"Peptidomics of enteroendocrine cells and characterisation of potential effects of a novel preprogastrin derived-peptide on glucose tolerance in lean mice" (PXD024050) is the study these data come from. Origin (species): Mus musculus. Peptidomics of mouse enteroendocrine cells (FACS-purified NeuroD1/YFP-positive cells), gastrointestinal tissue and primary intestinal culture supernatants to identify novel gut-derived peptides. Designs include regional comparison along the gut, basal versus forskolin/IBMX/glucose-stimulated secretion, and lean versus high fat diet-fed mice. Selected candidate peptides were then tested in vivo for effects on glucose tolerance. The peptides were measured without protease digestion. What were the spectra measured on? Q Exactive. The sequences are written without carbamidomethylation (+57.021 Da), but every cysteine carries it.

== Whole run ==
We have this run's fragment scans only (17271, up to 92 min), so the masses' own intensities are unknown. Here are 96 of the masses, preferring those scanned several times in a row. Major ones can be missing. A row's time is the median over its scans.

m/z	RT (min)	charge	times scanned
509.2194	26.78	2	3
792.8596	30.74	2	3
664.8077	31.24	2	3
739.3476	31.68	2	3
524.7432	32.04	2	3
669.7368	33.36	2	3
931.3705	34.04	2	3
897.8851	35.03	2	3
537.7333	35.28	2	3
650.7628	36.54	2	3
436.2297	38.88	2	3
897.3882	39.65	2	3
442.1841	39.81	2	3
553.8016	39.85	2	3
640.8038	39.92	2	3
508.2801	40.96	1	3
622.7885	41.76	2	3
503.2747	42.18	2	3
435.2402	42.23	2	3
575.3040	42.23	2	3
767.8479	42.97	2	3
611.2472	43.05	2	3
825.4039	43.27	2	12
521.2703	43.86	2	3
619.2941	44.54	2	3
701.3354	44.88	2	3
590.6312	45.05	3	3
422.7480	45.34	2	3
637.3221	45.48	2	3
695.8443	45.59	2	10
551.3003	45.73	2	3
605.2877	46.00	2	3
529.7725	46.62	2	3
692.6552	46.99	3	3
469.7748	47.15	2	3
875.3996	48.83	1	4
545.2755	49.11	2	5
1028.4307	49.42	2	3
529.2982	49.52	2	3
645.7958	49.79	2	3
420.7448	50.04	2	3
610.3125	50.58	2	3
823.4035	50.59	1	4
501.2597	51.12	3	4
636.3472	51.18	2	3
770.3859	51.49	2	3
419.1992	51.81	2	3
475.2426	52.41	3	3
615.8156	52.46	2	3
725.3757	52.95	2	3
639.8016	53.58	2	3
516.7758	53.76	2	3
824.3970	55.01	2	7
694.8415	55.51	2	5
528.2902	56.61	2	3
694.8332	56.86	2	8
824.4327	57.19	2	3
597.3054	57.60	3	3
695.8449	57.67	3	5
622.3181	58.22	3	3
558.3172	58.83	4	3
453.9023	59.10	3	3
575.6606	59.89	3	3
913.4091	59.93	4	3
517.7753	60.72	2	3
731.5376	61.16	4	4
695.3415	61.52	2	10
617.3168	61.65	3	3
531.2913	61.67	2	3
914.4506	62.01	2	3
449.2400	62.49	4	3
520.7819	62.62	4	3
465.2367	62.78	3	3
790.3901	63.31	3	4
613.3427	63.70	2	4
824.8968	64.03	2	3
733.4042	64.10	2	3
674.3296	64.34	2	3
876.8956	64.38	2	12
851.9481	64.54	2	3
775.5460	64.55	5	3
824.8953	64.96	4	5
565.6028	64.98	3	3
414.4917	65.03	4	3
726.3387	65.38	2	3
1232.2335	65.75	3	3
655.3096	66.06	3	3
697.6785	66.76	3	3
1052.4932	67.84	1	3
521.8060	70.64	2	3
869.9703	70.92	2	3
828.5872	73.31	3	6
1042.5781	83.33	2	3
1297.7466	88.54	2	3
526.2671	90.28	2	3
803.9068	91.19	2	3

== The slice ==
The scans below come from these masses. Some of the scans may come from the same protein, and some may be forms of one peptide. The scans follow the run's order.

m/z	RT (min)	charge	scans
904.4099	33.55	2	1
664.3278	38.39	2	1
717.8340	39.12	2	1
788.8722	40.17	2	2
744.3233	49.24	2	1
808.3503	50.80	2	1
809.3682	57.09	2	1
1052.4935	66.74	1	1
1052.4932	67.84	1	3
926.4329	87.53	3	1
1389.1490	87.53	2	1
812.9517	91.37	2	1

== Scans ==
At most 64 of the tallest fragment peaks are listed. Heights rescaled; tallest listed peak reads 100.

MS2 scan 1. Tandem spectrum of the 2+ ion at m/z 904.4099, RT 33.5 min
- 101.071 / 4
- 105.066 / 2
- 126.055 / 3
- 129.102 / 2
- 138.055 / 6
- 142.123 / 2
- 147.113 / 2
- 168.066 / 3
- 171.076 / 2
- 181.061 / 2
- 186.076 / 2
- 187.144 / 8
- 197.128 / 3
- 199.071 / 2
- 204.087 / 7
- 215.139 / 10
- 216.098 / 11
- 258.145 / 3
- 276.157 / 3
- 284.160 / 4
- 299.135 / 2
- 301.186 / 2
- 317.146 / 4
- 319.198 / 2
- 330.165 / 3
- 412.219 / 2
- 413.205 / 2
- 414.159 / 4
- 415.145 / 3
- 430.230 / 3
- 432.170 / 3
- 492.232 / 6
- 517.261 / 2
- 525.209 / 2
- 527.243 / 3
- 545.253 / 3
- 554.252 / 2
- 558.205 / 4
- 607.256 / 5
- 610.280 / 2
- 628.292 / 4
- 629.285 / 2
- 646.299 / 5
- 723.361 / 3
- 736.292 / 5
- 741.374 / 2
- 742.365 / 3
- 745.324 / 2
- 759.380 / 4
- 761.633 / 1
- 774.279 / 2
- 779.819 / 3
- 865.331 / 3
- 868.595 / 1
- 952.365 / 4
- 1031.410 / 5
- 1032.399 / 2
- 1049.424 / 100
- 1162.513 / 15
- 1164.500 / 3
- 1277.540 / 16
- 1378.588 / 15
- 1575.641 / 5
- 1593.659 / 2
Ion assignments: 1049.424 [y9+]; 1277.540 [y11+]; 1162.513 [y10+]; 1378.588 [y12+]; 216.098 [SQ internal]; 215.139 [b2+]; 187.144 [a2+]; 492.232 [y4+]; 607.256 [y5+]; 1575.641 [y14-H2O+]; 1031.410 [y9-H2O+]; 646.299 [b6+]; 736.292 [y6+]; 284.160 [b3-H2O+]; 317.146 [TSQ internal]; 628.292 [b6-H2O+]; 101.071 [Imm-Q]; 558.205 [PSEED internal]; 952.365 [y8+]; 759.380 [b7+]; 276.157 [y2+]; 197.128 [b2-H2O+]; 865.331 [y7+]; 432.170 [SQTD internal]; 742.365 [b7-NH3+]; 330.165 [TDL internal]; 258.145 [y2-H2O+]; 430.230 [b4+]; 741.374 [b7-H2O+]; 299.135 [TSQ-H2O internal]; 1593.659 [y14+]; 1032.399 [y9-NH3+]; 525.209 [y9++]; 129.102 [y1-H2O+]; 412.219 [b4-H2O+]; 147.113 [y1+]; 629.285 [b6-NH3+]; 413.205 [b4-NH3+]; 745.324 [y13-NH3++]
Suggested sequence: LTSQTDLPSEEDSEEK
ID confidence: secure, 99%
Protein: Sorting nexin-7 (Snx7, Q9CY18)

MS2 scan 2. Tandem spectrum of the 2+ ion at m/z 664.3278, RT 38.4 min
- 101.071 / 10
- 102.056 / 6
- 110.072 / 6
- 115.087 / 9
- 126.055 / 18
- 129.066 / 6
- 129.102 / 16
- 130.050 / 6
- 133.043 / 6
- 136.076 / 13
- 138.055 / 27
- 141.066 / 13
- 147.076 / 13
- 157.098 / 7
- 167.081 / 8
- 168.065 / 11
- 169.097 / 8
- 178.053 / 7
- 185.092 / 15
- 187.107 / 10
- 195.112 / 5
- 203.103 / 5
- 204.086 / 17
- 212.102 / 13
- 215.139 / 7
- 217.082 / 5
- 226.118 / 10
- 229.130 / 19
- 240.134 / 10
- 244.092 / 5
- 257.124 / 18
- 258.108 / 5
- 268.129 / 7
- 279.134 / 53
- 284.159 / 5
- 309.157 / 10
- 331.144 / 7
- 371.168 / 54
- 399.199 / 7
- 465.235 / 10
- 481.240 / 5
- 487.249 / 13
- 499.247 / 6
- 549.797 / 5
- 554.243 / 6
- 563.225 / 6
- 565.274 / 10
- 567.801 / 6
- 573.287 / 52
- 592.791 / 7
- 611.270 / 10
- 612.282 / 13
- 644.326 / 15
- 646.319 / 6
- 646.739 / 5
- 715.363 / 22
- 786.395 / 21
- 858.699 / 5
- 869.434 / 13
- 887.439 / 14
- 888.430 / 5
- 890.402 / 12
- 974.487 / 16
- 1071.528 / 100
Ion assignments: 1071.528 [y11+]; 573.287 [y5+]; 715.363 [y7+]; 786.395 [y8+]; 229.130 [a4+]; 257.124 [b4+]; 129.102 [y1-H2O+]; 974.487 [y10+]; 644.326 [y6+]; 887.439 [y9+]; 869.434 [y9-H2O+]; 240.134 [AAP internal]; 102.056 [Imm-E]; 499.247 [PSTAAA internal]
Suggested sequence: GGAAPSTAAAPAEEK
ID confidence: secure, 99%
Protein: Large ribosomal subunit protein P1 (Rplp1, P47955)

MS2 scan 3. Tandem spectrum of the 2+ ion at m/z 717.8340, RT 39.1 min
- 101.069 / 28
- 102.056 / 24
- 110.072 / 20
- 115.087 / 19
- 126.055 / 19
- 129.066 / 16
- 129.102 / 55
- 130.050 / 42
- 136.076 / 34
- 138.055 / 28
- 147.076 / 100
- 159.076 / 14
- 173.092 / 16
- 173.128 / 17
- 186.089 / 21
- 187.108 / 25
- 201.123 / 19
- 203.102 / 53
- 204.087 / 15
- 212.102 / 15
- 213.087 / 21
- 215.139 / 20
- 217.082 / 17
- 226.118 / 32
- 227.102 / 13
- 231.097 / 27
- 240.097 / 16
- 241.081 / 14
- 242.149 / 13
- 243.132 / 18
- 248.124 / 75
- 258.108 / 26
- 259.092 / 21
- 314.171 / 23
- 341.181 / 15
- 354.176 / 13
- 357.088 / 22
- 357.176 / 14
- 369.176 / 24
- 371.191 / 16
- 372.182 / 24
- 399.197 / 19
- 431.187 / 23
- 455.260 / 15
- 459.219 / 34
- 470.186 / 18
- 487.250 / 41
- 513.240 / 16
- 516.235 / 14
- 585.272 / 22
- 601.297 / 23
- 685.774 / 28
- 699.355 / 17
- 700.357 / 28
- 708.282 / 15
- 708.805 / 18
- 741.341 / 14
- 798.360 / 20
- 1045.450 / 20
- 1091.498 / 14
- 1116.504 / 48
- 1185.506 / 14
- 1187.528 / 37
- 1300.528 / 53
Ion assignments: 147.076 [y1+]; 248.124 [y2+]; 1116.504 [b12+]; 130.050 [y1-NH3+]; 1187.528 [b13+]; 136.076 [Imm-Y]; 231.097 [y2-NH3+]; 372.182 [b7++]; 431.187 [b4-NH3+]; 585.272 [b5+]; 186.089 [b2+]; 110.072 [Imm-H]; 1045.450 [b11+]; 129.066 [y1-H2O+]
Suggested sequence: GQYVHTGSSGAAATQ
ID confidence: secure, 99%
Protein: Fructose-bisphosphate aldolase B (Aldob, Q91Y97)

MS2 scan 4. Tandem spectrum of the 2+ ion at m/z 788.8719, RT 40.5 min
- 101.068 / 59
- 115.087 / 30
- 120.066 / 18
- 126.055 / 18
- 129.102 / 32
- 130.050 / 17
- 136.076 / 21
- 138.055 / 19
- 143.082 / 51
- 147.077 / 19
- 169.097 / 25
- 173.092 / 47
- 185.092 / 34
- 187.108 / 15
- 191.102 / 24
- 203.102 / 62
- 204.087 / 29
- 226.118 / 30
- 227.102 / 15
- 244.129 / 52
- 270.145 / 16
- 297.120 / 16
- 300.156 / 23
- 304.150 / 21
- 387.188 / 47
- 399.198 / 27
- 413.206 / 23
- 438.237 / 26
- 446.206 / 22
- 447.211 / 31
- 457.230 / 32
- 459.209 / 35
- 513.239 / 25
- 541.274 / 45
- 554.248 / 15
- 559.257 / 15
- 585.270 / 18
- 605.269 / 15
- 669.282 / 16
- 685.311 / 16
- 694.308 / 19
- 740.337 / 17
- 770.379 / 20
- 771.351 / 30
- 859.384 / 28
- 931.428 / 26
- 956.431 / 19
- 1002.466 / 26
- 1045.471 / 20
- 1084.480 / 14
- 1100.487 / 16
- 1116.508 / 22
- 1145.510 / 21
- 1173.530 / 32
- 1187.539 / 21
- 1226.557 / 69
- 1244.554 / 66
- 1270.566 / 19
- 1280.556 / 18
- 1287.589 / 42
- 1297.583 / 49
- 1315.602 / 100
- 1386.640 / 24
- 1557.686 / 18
Ion assignments: 1315.602 [b14+]; 1226.557 [b13-H2O+]; 1244.554 [b13+]; 244.129 [y3-H2O+]; 143.082 [b2+]; 1297.583 [b14-H2O+]; 173.092 [y2-H2O+]; 115.087 [a2+]; 859.384 [y10+]; 1386.640 [b15+]; 191.102 [y2+]; 1187.539 [b12+]; 136.076 [Imm-Y]; 120.066 [y1+]; 585.270 [b12-H2O++]; 685.311 [b15-NH3++]
Suggested sequence: AAQGQYVHTGSSGAAAT
ID confidence: probable, 90%
Protein: Fructose-bisphosphate aldolase B (Aldob, Q91Y97)

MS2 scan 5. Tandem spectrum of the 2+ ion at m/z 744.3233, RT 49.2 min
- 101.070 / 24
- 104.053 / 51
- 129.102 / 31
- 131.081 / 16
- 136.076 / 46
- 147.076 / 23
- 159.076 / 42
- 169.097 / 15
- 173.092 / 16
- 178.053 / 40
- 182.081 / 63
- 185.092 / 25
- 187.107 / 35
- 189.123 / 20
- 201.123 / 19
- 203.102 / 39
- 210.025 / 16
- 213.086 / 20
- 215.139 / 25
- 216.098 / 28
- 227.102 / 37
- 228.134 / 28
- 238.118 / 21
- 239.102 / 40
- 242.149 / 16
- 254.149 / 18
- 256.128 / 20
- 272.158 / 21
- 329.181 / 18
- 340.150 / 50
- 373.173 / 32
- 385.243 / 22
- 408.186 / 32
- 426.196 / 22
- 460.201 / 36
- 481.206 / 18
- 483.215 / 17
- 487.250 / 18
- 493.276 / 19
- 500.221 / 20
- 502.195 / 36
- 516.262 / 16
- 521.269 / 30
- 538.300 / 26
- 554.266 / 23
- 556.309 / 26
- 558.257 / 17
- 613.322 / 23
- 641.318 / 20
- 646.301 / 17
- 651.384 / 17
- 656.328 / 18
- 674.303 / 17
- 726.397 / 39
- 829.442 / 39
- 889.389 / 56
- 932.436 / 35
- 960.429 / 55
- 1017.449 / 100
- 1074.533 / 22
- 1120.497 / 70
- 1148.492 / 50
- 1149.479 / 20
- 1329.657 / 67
Ion assignments: 1017.449 [b11+]; 1120.497 [a12+]; 182.081 [y1+]; 889.389 [b9+]; 960.429 [b10+]; 104.053 [Imm-M]; 340.150 [y3+]; 1148.492 [b12+]; 136.076 [Imm-Y]; 239.102 [y2+]; 932.436 [a10+]; 216.098 [GAS internal]; 101.070 [Imm-Q]; 500.221 [b11-H2O++]; 674.303 [b7+]
Suggested sequence: MGSNRGASQAGMTGY
ID confidence: secure, 99%
Protein: Transgelin (Tagln, P37804)

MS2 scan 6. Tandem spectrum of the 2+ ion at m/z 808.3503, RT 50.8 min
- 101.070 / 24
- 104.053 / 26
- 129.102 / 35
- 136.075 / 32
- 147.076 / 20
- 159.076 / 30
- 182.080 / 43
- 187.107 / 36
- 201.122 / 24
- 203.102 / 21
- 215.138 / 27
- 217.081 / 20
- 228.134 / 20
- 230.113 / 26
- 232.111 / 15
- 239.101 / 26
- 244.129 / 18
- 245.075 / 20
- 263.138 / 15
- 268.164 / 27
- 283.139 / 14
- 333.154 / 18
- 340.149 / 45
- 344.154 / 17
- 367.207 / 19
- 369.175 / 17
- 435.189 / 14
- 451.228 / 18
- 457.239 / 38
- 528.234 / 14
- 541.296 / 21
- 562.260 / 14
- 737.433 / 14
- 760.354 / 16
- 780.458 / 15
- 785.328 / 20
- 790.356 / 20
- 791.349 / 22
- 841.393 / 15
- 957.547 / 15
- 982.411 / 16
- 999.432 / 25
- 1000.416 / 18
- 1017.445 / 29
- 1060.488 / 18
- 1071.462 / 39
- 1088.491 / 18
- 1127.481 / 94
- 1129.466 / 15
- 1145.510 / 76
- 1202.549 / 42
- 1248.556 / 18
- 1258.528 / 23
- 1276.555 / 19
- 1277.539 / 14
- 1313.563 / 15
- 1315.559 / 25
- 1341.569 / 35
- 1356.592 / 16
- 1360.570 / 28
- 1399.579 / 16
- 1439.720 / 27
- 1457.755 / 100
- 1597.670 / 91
Compared with scan 5, this peptide measures about 128.05 Da heavier. Recurring here: scan 5's y1+, y2+ and y3+. Shifted by that mass: that scan's b9+ to 1017.445 (b10+ here), b10+ to 1088.491 (b11+ here), b11+ to 1145.510 (b12+ here), b12+ to 1276.555 (b13+ here).
Ion assignments: 1127.481 [b12-H2O+]; 1145.510 [b12+]; 340.149 [y3+]; 182.080 [y1+]; 1071.462 [b11-NH3+]; 136.075 [Imm-Y]; 1017.445 [b10+]; 1360.570 [b14-NH3+]; 104.053 [Imm-M]; 239.101 [y2+]; 999.432 [b10-H2O+]; 101.070 [a1+]; 1258.528 [b13-H2O+]; 785.328 [b8-NH3+]; 1276.555 [b13+]; 1248.556 [a13+]; 1000.416 [b10-NH3+]; 1060.488 [a11+]; 1088.491 [b11+]; 344.154 [GASQ internal]; 1356.592 [y14+]; 232.111 [a2+]
Suggested sequence: QMGSNRGASQAGMTGY
ID confidence: probable, 90%
Protein: Transgelin (Tagln, P37804)

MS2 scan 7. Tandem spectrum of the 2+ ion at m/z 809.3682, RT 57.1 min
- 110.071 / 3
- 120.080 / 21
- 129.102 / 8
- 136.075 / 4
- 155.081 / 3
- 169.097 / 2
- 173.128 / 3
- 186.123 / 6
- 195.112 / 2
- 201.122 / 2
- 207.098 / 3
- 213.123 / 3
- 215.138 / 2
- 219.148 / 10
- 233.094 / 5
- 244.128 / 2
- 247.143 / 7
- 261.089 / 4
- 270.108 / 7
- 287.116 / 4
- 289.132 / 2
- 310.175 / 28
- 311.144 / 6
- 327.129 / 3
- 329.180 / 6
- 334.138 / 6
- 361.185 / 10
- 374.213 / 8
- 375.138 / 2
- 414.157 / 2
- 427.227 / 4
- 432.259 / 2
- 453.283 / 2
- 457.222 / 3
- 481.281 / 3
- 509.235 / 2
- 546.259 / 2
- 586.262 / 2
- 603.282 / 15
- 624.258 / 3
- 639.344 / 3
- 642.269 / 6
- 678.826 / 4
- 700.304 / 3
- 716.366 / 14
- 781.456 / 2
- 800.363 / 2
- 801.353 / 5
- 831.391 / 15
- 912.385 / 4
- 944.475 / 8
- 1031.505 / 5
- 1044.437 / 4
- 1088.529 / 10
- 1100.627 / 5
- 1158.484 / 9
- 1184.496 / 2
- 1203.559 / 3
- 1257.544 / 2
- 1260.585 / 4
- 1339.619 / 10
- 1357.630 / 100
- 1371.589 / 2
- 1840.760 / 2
Ion assignments: 120.080 [Imm-F]; 219.148 [a2+]; 361.185 [b3+]; 1158.484 [y10+]; 247.143 [b2+]; 801.353 [y7+]; 287.116 [y2+]; 427.227 [VNVN internal]; 1044.437 [y9+]; 912.385 [y8-NH3+]; 110.071 [Imm-H]; 700.304 [y6+]; 457.222 [y4+]; 1257.544 [y11+]; 586.262 [y5+]; 1371.589 [y12+]; 800.363 [p-H2O++]
Suggested sequence: FVNVNDQTNEGIMH
ID confidence: secure, 99%
Protein: Carbamoyl-phosphate synthase [ammonia], mitochondrial (Cps1, Q8C196)

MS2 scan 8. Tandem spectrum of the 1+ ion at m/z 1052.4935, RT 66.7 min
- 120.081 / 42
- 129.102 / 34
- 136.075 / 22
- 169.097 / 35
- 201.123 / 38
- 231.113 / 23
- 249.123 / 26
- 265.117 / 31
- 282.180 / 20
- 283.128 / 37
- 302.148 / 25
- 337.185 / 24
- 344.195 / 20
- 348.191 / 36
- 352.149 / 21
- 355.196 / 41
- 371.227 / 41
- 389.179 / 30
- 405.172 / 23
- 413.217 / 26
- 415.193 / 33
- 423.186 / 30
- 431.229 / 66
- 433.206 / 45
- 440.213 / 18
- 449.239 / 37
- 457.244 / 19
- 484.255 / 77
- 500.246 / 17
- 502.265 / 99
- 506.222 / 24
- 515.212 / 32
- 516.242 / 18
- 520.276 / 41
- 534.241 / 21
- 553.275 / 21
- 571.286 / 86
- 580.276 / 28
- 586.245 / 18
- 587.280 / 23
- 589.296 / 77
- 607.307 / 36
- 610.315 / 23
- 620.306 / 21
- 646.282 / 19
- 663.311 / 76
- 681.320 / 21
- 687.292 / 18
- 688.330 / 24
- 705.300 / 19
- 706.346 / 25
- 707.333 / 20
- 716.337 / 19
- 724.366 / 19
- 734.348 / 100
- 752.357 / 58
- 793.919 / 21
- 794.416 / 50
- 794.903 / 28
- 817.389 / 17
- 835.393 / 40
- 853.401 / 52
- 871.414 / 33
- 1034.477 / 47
Ion assignments: 502.265 [b5-H2O+]; 589.296 [b6-H2O+]; 431.229 [b4-H2O+]; 752.357 [b7-H2O+]; 853.401 [b8-H2O+]; 1034.477 [p-H2O+]; 120.081 [Imm-F]; 520.276 [b5+]; 201.123 [b2+]; 449.239 [b4+]; 283.128 [y2+]; 607.307 [b6+]; 348.191 [b3+]; 871.414 [b8+]; 515.212 [y4-H2O+]; 265.117 [y2-H2O+]; 423.186 [TASY internal]; 136.075 [Imm-Y]; 352.149 [SYT internal]; 705.300 [y6+]; 687.292 [y6-H2O+]; 586.245 [y5-H2O+]
Suggested sequence: SLFTASYTY
ID confidence: secure, 99%
Protein: Fructose-bisphosphate aldolase B (Aldob, Q91Y97)

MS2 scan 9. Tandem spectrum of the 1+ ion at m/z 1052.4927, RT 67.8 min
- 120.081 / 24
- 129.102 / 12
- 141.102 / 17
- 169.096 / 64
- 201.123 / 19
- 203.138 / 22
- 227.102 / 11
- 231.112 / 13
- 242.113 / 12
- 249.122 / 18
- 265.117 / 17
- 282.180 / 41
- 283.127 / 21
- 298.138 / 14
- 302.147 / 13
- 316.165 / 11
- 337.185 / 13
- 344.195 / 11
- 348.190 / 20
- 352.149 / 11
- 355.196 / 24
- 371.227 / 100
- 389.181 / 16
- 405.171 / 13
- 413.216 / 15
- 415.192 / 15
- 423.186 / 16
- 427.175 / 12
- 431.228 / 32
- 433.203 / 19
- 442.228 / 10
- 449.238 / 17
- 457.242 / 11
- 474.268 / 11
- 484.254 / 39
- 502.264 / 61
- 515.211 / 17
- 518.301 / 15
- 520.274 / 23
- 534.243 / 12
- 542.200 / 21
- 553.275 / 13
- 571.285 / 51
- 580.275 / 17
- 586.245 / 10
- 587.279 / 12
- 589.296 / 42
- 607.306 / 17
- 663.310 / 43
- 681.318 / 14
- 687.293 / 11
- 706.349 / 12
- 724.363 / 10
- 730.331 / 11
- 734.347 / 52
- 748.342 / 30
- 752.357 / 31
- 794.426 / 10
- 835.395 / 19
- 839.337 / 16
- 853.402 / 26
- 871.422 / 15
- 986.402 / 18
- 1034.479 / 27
The same precursor as scan 8. The peaks in common include scan 8's b2+, b3+, b4+, b5+, b6+, b8+ and y2+.
Ion assignments: 502.264 [b5-H2O+]; 589.296 [b6-H2O+]; 431.228 [b4-H2O+]; 752.357 [b7-H2O+]; 1034.479 [p-H2O+]; 853.402 [b8-H2O+]; 120.081 [Imm-F]; 520.274 [b5+]; 283.127 [y2+]; 348.190 [b3+]; 201.123 [b2+]; 449.238 [b4+]; 607.306 [b6+]; 515.211 [y4-H2O+]; 265.117 [y2-H2O+]; 423.186 [TASY internal]; 871.422 [b8+]; 352.149 [SYT internal]; 687.293 [y6-H2O+]; 586.245 [y5-H2O+]
Suggested sequence: SLFTASYTY
ID confidence: secure, 99%
Protein: Fructose-bisphosphate aldolase B (Aldob, Q91Y97)

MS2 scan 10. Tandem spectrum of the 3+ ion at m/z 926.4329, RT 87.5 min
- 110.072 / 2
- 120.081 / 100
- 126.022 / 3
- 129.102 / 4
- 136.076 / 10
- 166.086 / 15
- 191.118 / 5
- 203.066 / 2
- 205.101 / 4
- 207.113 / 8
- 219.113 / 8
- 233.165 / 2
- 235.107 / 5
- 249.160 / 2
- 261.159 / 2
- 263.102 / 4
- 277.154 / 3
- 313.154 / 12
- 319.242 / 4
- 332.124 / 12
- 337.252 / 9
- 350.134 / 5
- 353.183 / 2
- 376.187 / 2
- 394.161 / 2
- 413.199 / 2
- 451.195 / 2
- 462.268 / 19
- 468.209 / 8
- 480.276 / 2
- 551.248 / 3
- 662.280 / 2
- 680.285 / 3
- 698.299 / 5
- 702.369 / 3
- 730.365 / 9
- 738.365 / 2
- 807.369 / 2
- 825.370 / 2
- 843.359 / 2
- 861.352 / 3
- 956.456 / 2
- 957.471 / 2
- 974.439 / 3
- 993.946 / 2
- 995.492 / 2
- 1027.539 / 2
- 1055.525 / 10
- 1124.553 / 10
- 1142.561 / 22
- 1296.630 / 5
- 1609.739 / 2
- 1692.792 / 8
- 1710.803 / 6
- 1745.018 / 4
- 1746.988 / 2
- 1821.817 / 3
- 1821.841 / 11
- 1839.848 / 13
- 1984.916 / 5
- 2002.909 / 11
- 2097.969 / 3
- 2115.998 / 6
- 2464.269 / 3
Ion assignments: 120.081 [Imm-F]; 1142.561 [b10+]; 166.086 [y1+]; 1839.848 [b17+]; 313.154 [y2+]; 332.124 [FDS-H2O internal]; 1821.841 [b17-H2O+]; 2002.909 [b18+]; 1055.525 [b9+]; 1124.553 [b10-H2O+]; 136.076 [Imm-Y]; 730.365 [b6+]; 468.209 [PGPTD internal]; 207.113 [SF-CO internal]; 1692.792 [b16-H2O+]; 219.113 [b2+]; 1710.803 [b16+]; 2115.998 [b19+]; 1984.916 [b18-H2O+]; 235.107 [SF internal]; 191.118 [a2+]; 1296.630 [b12+]; 350.134 [FDS internal]; 263.102 [FD internal]; 702.369 [a6+]; 2097.969 [b19-H2O+]; 1821.817 [y16+]; 277.154 [YL internal]; 956.456 [b8+]; 376.187 [LFD internal]; 413.199 [PEVS internal]; 662.280 [y5+]; 233.165 [LF-CO internal]; 249.160 [YL-CO internal]; 203.066 [DS internal]; 110.072 [Imm-H]; 261.159 [LF internal]; 353.183 [PGPT internal]; 394.161 [TEY internal]; 1027.539 [a9+]
Suggested sequence: FAVQFHPEVSPGPTDTEYLFDSFF
ID confidence: secure, 99%
Protein: Carbamoyl-phosphate synthase [ammonia], mitochondrial (Cps1, Q8C196)

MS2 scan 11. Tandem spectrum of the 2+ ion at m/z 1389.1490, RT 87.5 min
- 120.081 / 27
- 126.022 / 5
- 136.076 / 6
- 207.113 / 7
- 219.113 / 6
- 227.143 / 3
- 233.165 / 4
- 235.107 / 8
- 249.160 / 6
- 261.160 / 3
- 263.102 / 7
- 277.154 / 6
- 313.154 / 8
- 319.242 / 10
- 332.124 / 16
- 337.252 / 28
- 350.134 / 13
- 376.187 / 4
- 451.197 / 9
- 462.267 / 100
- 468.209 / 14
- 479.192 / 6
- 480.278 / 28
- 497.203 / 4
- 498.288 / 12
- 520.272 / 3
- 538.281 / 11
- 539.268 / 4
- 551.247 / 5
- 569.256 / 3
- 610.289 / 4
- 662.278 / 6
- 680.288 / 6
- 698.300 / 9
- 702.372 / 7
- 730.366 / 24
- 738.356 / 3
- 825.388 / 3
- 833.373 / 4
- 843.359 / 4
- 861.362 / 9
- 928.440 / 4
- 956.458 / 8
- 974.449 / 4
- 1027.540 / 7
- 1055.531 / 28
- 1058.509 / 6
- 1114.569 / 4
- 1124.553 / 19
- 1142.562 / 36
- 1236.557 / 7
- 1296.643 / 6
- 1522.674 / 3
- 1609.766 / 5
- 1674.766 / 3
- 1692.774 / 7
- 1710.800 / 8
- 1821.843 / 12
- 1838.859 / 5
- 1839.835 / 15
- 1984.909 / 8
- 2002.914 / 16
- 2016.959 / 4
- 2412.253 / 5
Same neutral mass as scan 10, at another charge and at about the same time. Shared peaks include scan 10's b10+, b12+, b16+, b17+, b18+, y2+, y5+ and y16+.
Ion assignments: 1142.562 [b10+]; 1055.531 [b9+]; 120.081 [Imm-F]; 730.366 [b6+]; 1124.553 [b10-H2O+]; 2002.914 [b18+]; 332.124 [FDS-H2O internal]; 1839.835 [b17+]; 468.209 [PGPTD internal]; 350.134 [FDS internal]; 1821.843 [y16+]; 956.458 [b8+]; 313.154 [y2+]; 1710.800 [b16+]; 1984.909 [b18-H2O+]; 702.372 [a6+]; 1692.774 [b16-H2O+]; 1027.540 [a9+]; 136.076 [Imm-Y]; 1296.643 [b12+]; 219.113 [b2+]; 1058.509 [b19++]; 662.278 [y5+]; 1609.766 [b15+]; 1114.569 [a10+]; 376.187 [LFD internal]; 497.203 [y4-H2O+]; 569.256 [PGPTDT internal]
Suggested sequence: FAVQFHPEVSPGPTDTEYLFDSFF
ID confidence: secure, 99%
Protein: Carbamoyl-phosphate synthase [ammonia], mitochondrial (Cps1, Q8C196)

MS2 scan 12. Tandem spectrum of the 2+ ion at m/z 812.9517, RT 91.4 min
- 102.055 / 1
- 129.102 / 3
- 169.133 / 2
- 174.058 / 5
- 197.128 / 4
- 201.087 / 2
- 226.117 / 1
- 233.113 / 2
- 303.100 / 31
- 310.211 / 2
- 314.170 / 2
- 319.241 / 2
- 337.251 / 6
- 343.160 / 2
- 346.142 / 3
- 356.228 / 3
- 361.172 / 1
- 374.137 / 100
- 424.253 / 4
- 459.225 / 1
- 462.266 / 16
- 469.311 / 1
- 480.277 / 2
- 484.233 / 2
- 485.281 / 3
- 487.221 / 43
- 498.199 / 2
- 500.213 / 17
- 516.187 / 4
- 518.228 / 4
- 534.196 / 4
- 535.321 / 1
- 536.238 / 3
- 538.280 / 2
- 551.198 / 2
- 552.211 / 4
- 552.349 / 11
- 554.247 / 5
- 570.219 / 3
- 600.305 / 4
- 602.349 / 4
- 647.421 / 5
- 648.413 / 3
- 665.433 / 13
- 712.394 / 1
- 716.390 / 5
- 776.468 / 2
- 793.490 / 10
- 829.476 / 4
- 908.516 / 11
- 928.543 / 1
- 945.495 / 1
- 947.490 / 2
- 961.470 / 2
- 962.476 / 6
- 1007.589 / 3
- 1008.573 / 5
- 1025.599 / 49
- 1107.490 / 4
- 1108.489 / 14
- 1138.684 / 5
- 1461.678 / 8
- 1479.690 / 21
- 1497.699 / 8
Ion assignments: 374.137 [b3+]; 1025.599 [y9+]; 487.221 [b4+]; 303.100 [b2+]; 665.433 [PVINKL internal]; 552.349 [PVINK internal]; 1138.684 [y10+]; 716.390 [y6+]; 174.058 [b1+]; 1008.573 [y9-NH3+]; 829.476 [y7+]; 424.253 [PVIN internal]; 602.349 [y5+]; 600.305 [b5+]; 197.128 [PV internal]; 356.228 [INK internal]; 1007.589 [y9-H2O+]; 346.142 [a3+]; 310.211 [IPV internal]; 169.133 [PV-CO internal]; 233.113 [y2+]; 201.087 [EA internal]; 343.160 [y3-H2O+]; 314.170 [EAL internal]; 102.055 [Imm-E]; 928.543 [y8+]; 459.225 [a4+]; 361.172 [y3+]; 469.311 [INKL internal]
Suggested sequence: (ac)-MEALIPVINKLQDV
ID confidence: secure, 99%
Protein: Dynamin-1-like protein (Dnm1l, Q8K1M6)

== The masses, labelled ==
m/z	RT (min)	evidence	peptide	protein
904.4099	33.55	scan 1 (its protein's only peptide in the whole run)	LTSQTDLPSEEDSEEK	Snx7 (rests on one peptide)
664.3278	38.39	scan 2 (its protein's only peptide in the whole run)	GGAAPSTAAAPAEEK	Rplp1 (rests on one peptide)
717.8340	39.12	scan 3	GQYVHTGSSGAAATQ	Aldob
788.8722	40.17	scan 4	AAQGQYVHTGSSGAAAT	Aldob
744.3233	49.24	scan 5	MGSNRGASQAGMTGY	Tagln
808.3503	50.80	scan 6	QMGSNRGASQAGMTGY	Tagln
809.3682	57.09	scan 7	FVNVNDQTNEGIMH	Cps1
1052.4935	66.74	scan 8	SLFTASYTY	Aldob
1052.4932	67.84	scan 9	SLFTASYTY	Aldob
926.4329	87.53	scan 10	FAVQFHPEVSPGPTDTEYLFDSFF	Cps1
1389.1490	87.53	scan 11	FAVQFHPEVSPGPTDTEYLFDSFF	Cps1
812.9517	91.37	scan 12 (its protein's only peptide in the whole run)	(ac)-MEALIPVINKLQDV	Dnm1l (rests on one peptide)

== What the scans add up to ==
- Scans 3, 4, 8 and 9: 3 peptides of Fructose-bisphosphate aldolase B (Aldob, Q91Y97). These scans cover residues 338-364 of its 364 residues.
- Scans 5 and 6: 2 peptides of Transgelin (Tagln, P37804). These scans cover residues 178-193 of its 201 residues.
- Scans 7, 10 and 11: 2 peptides of Carbamoyl-phosphate synthase [ammonia], mitochondrial (Cps1, Q8C196). These scans cover residues 353-366 and 372-395 of its 1500 residues.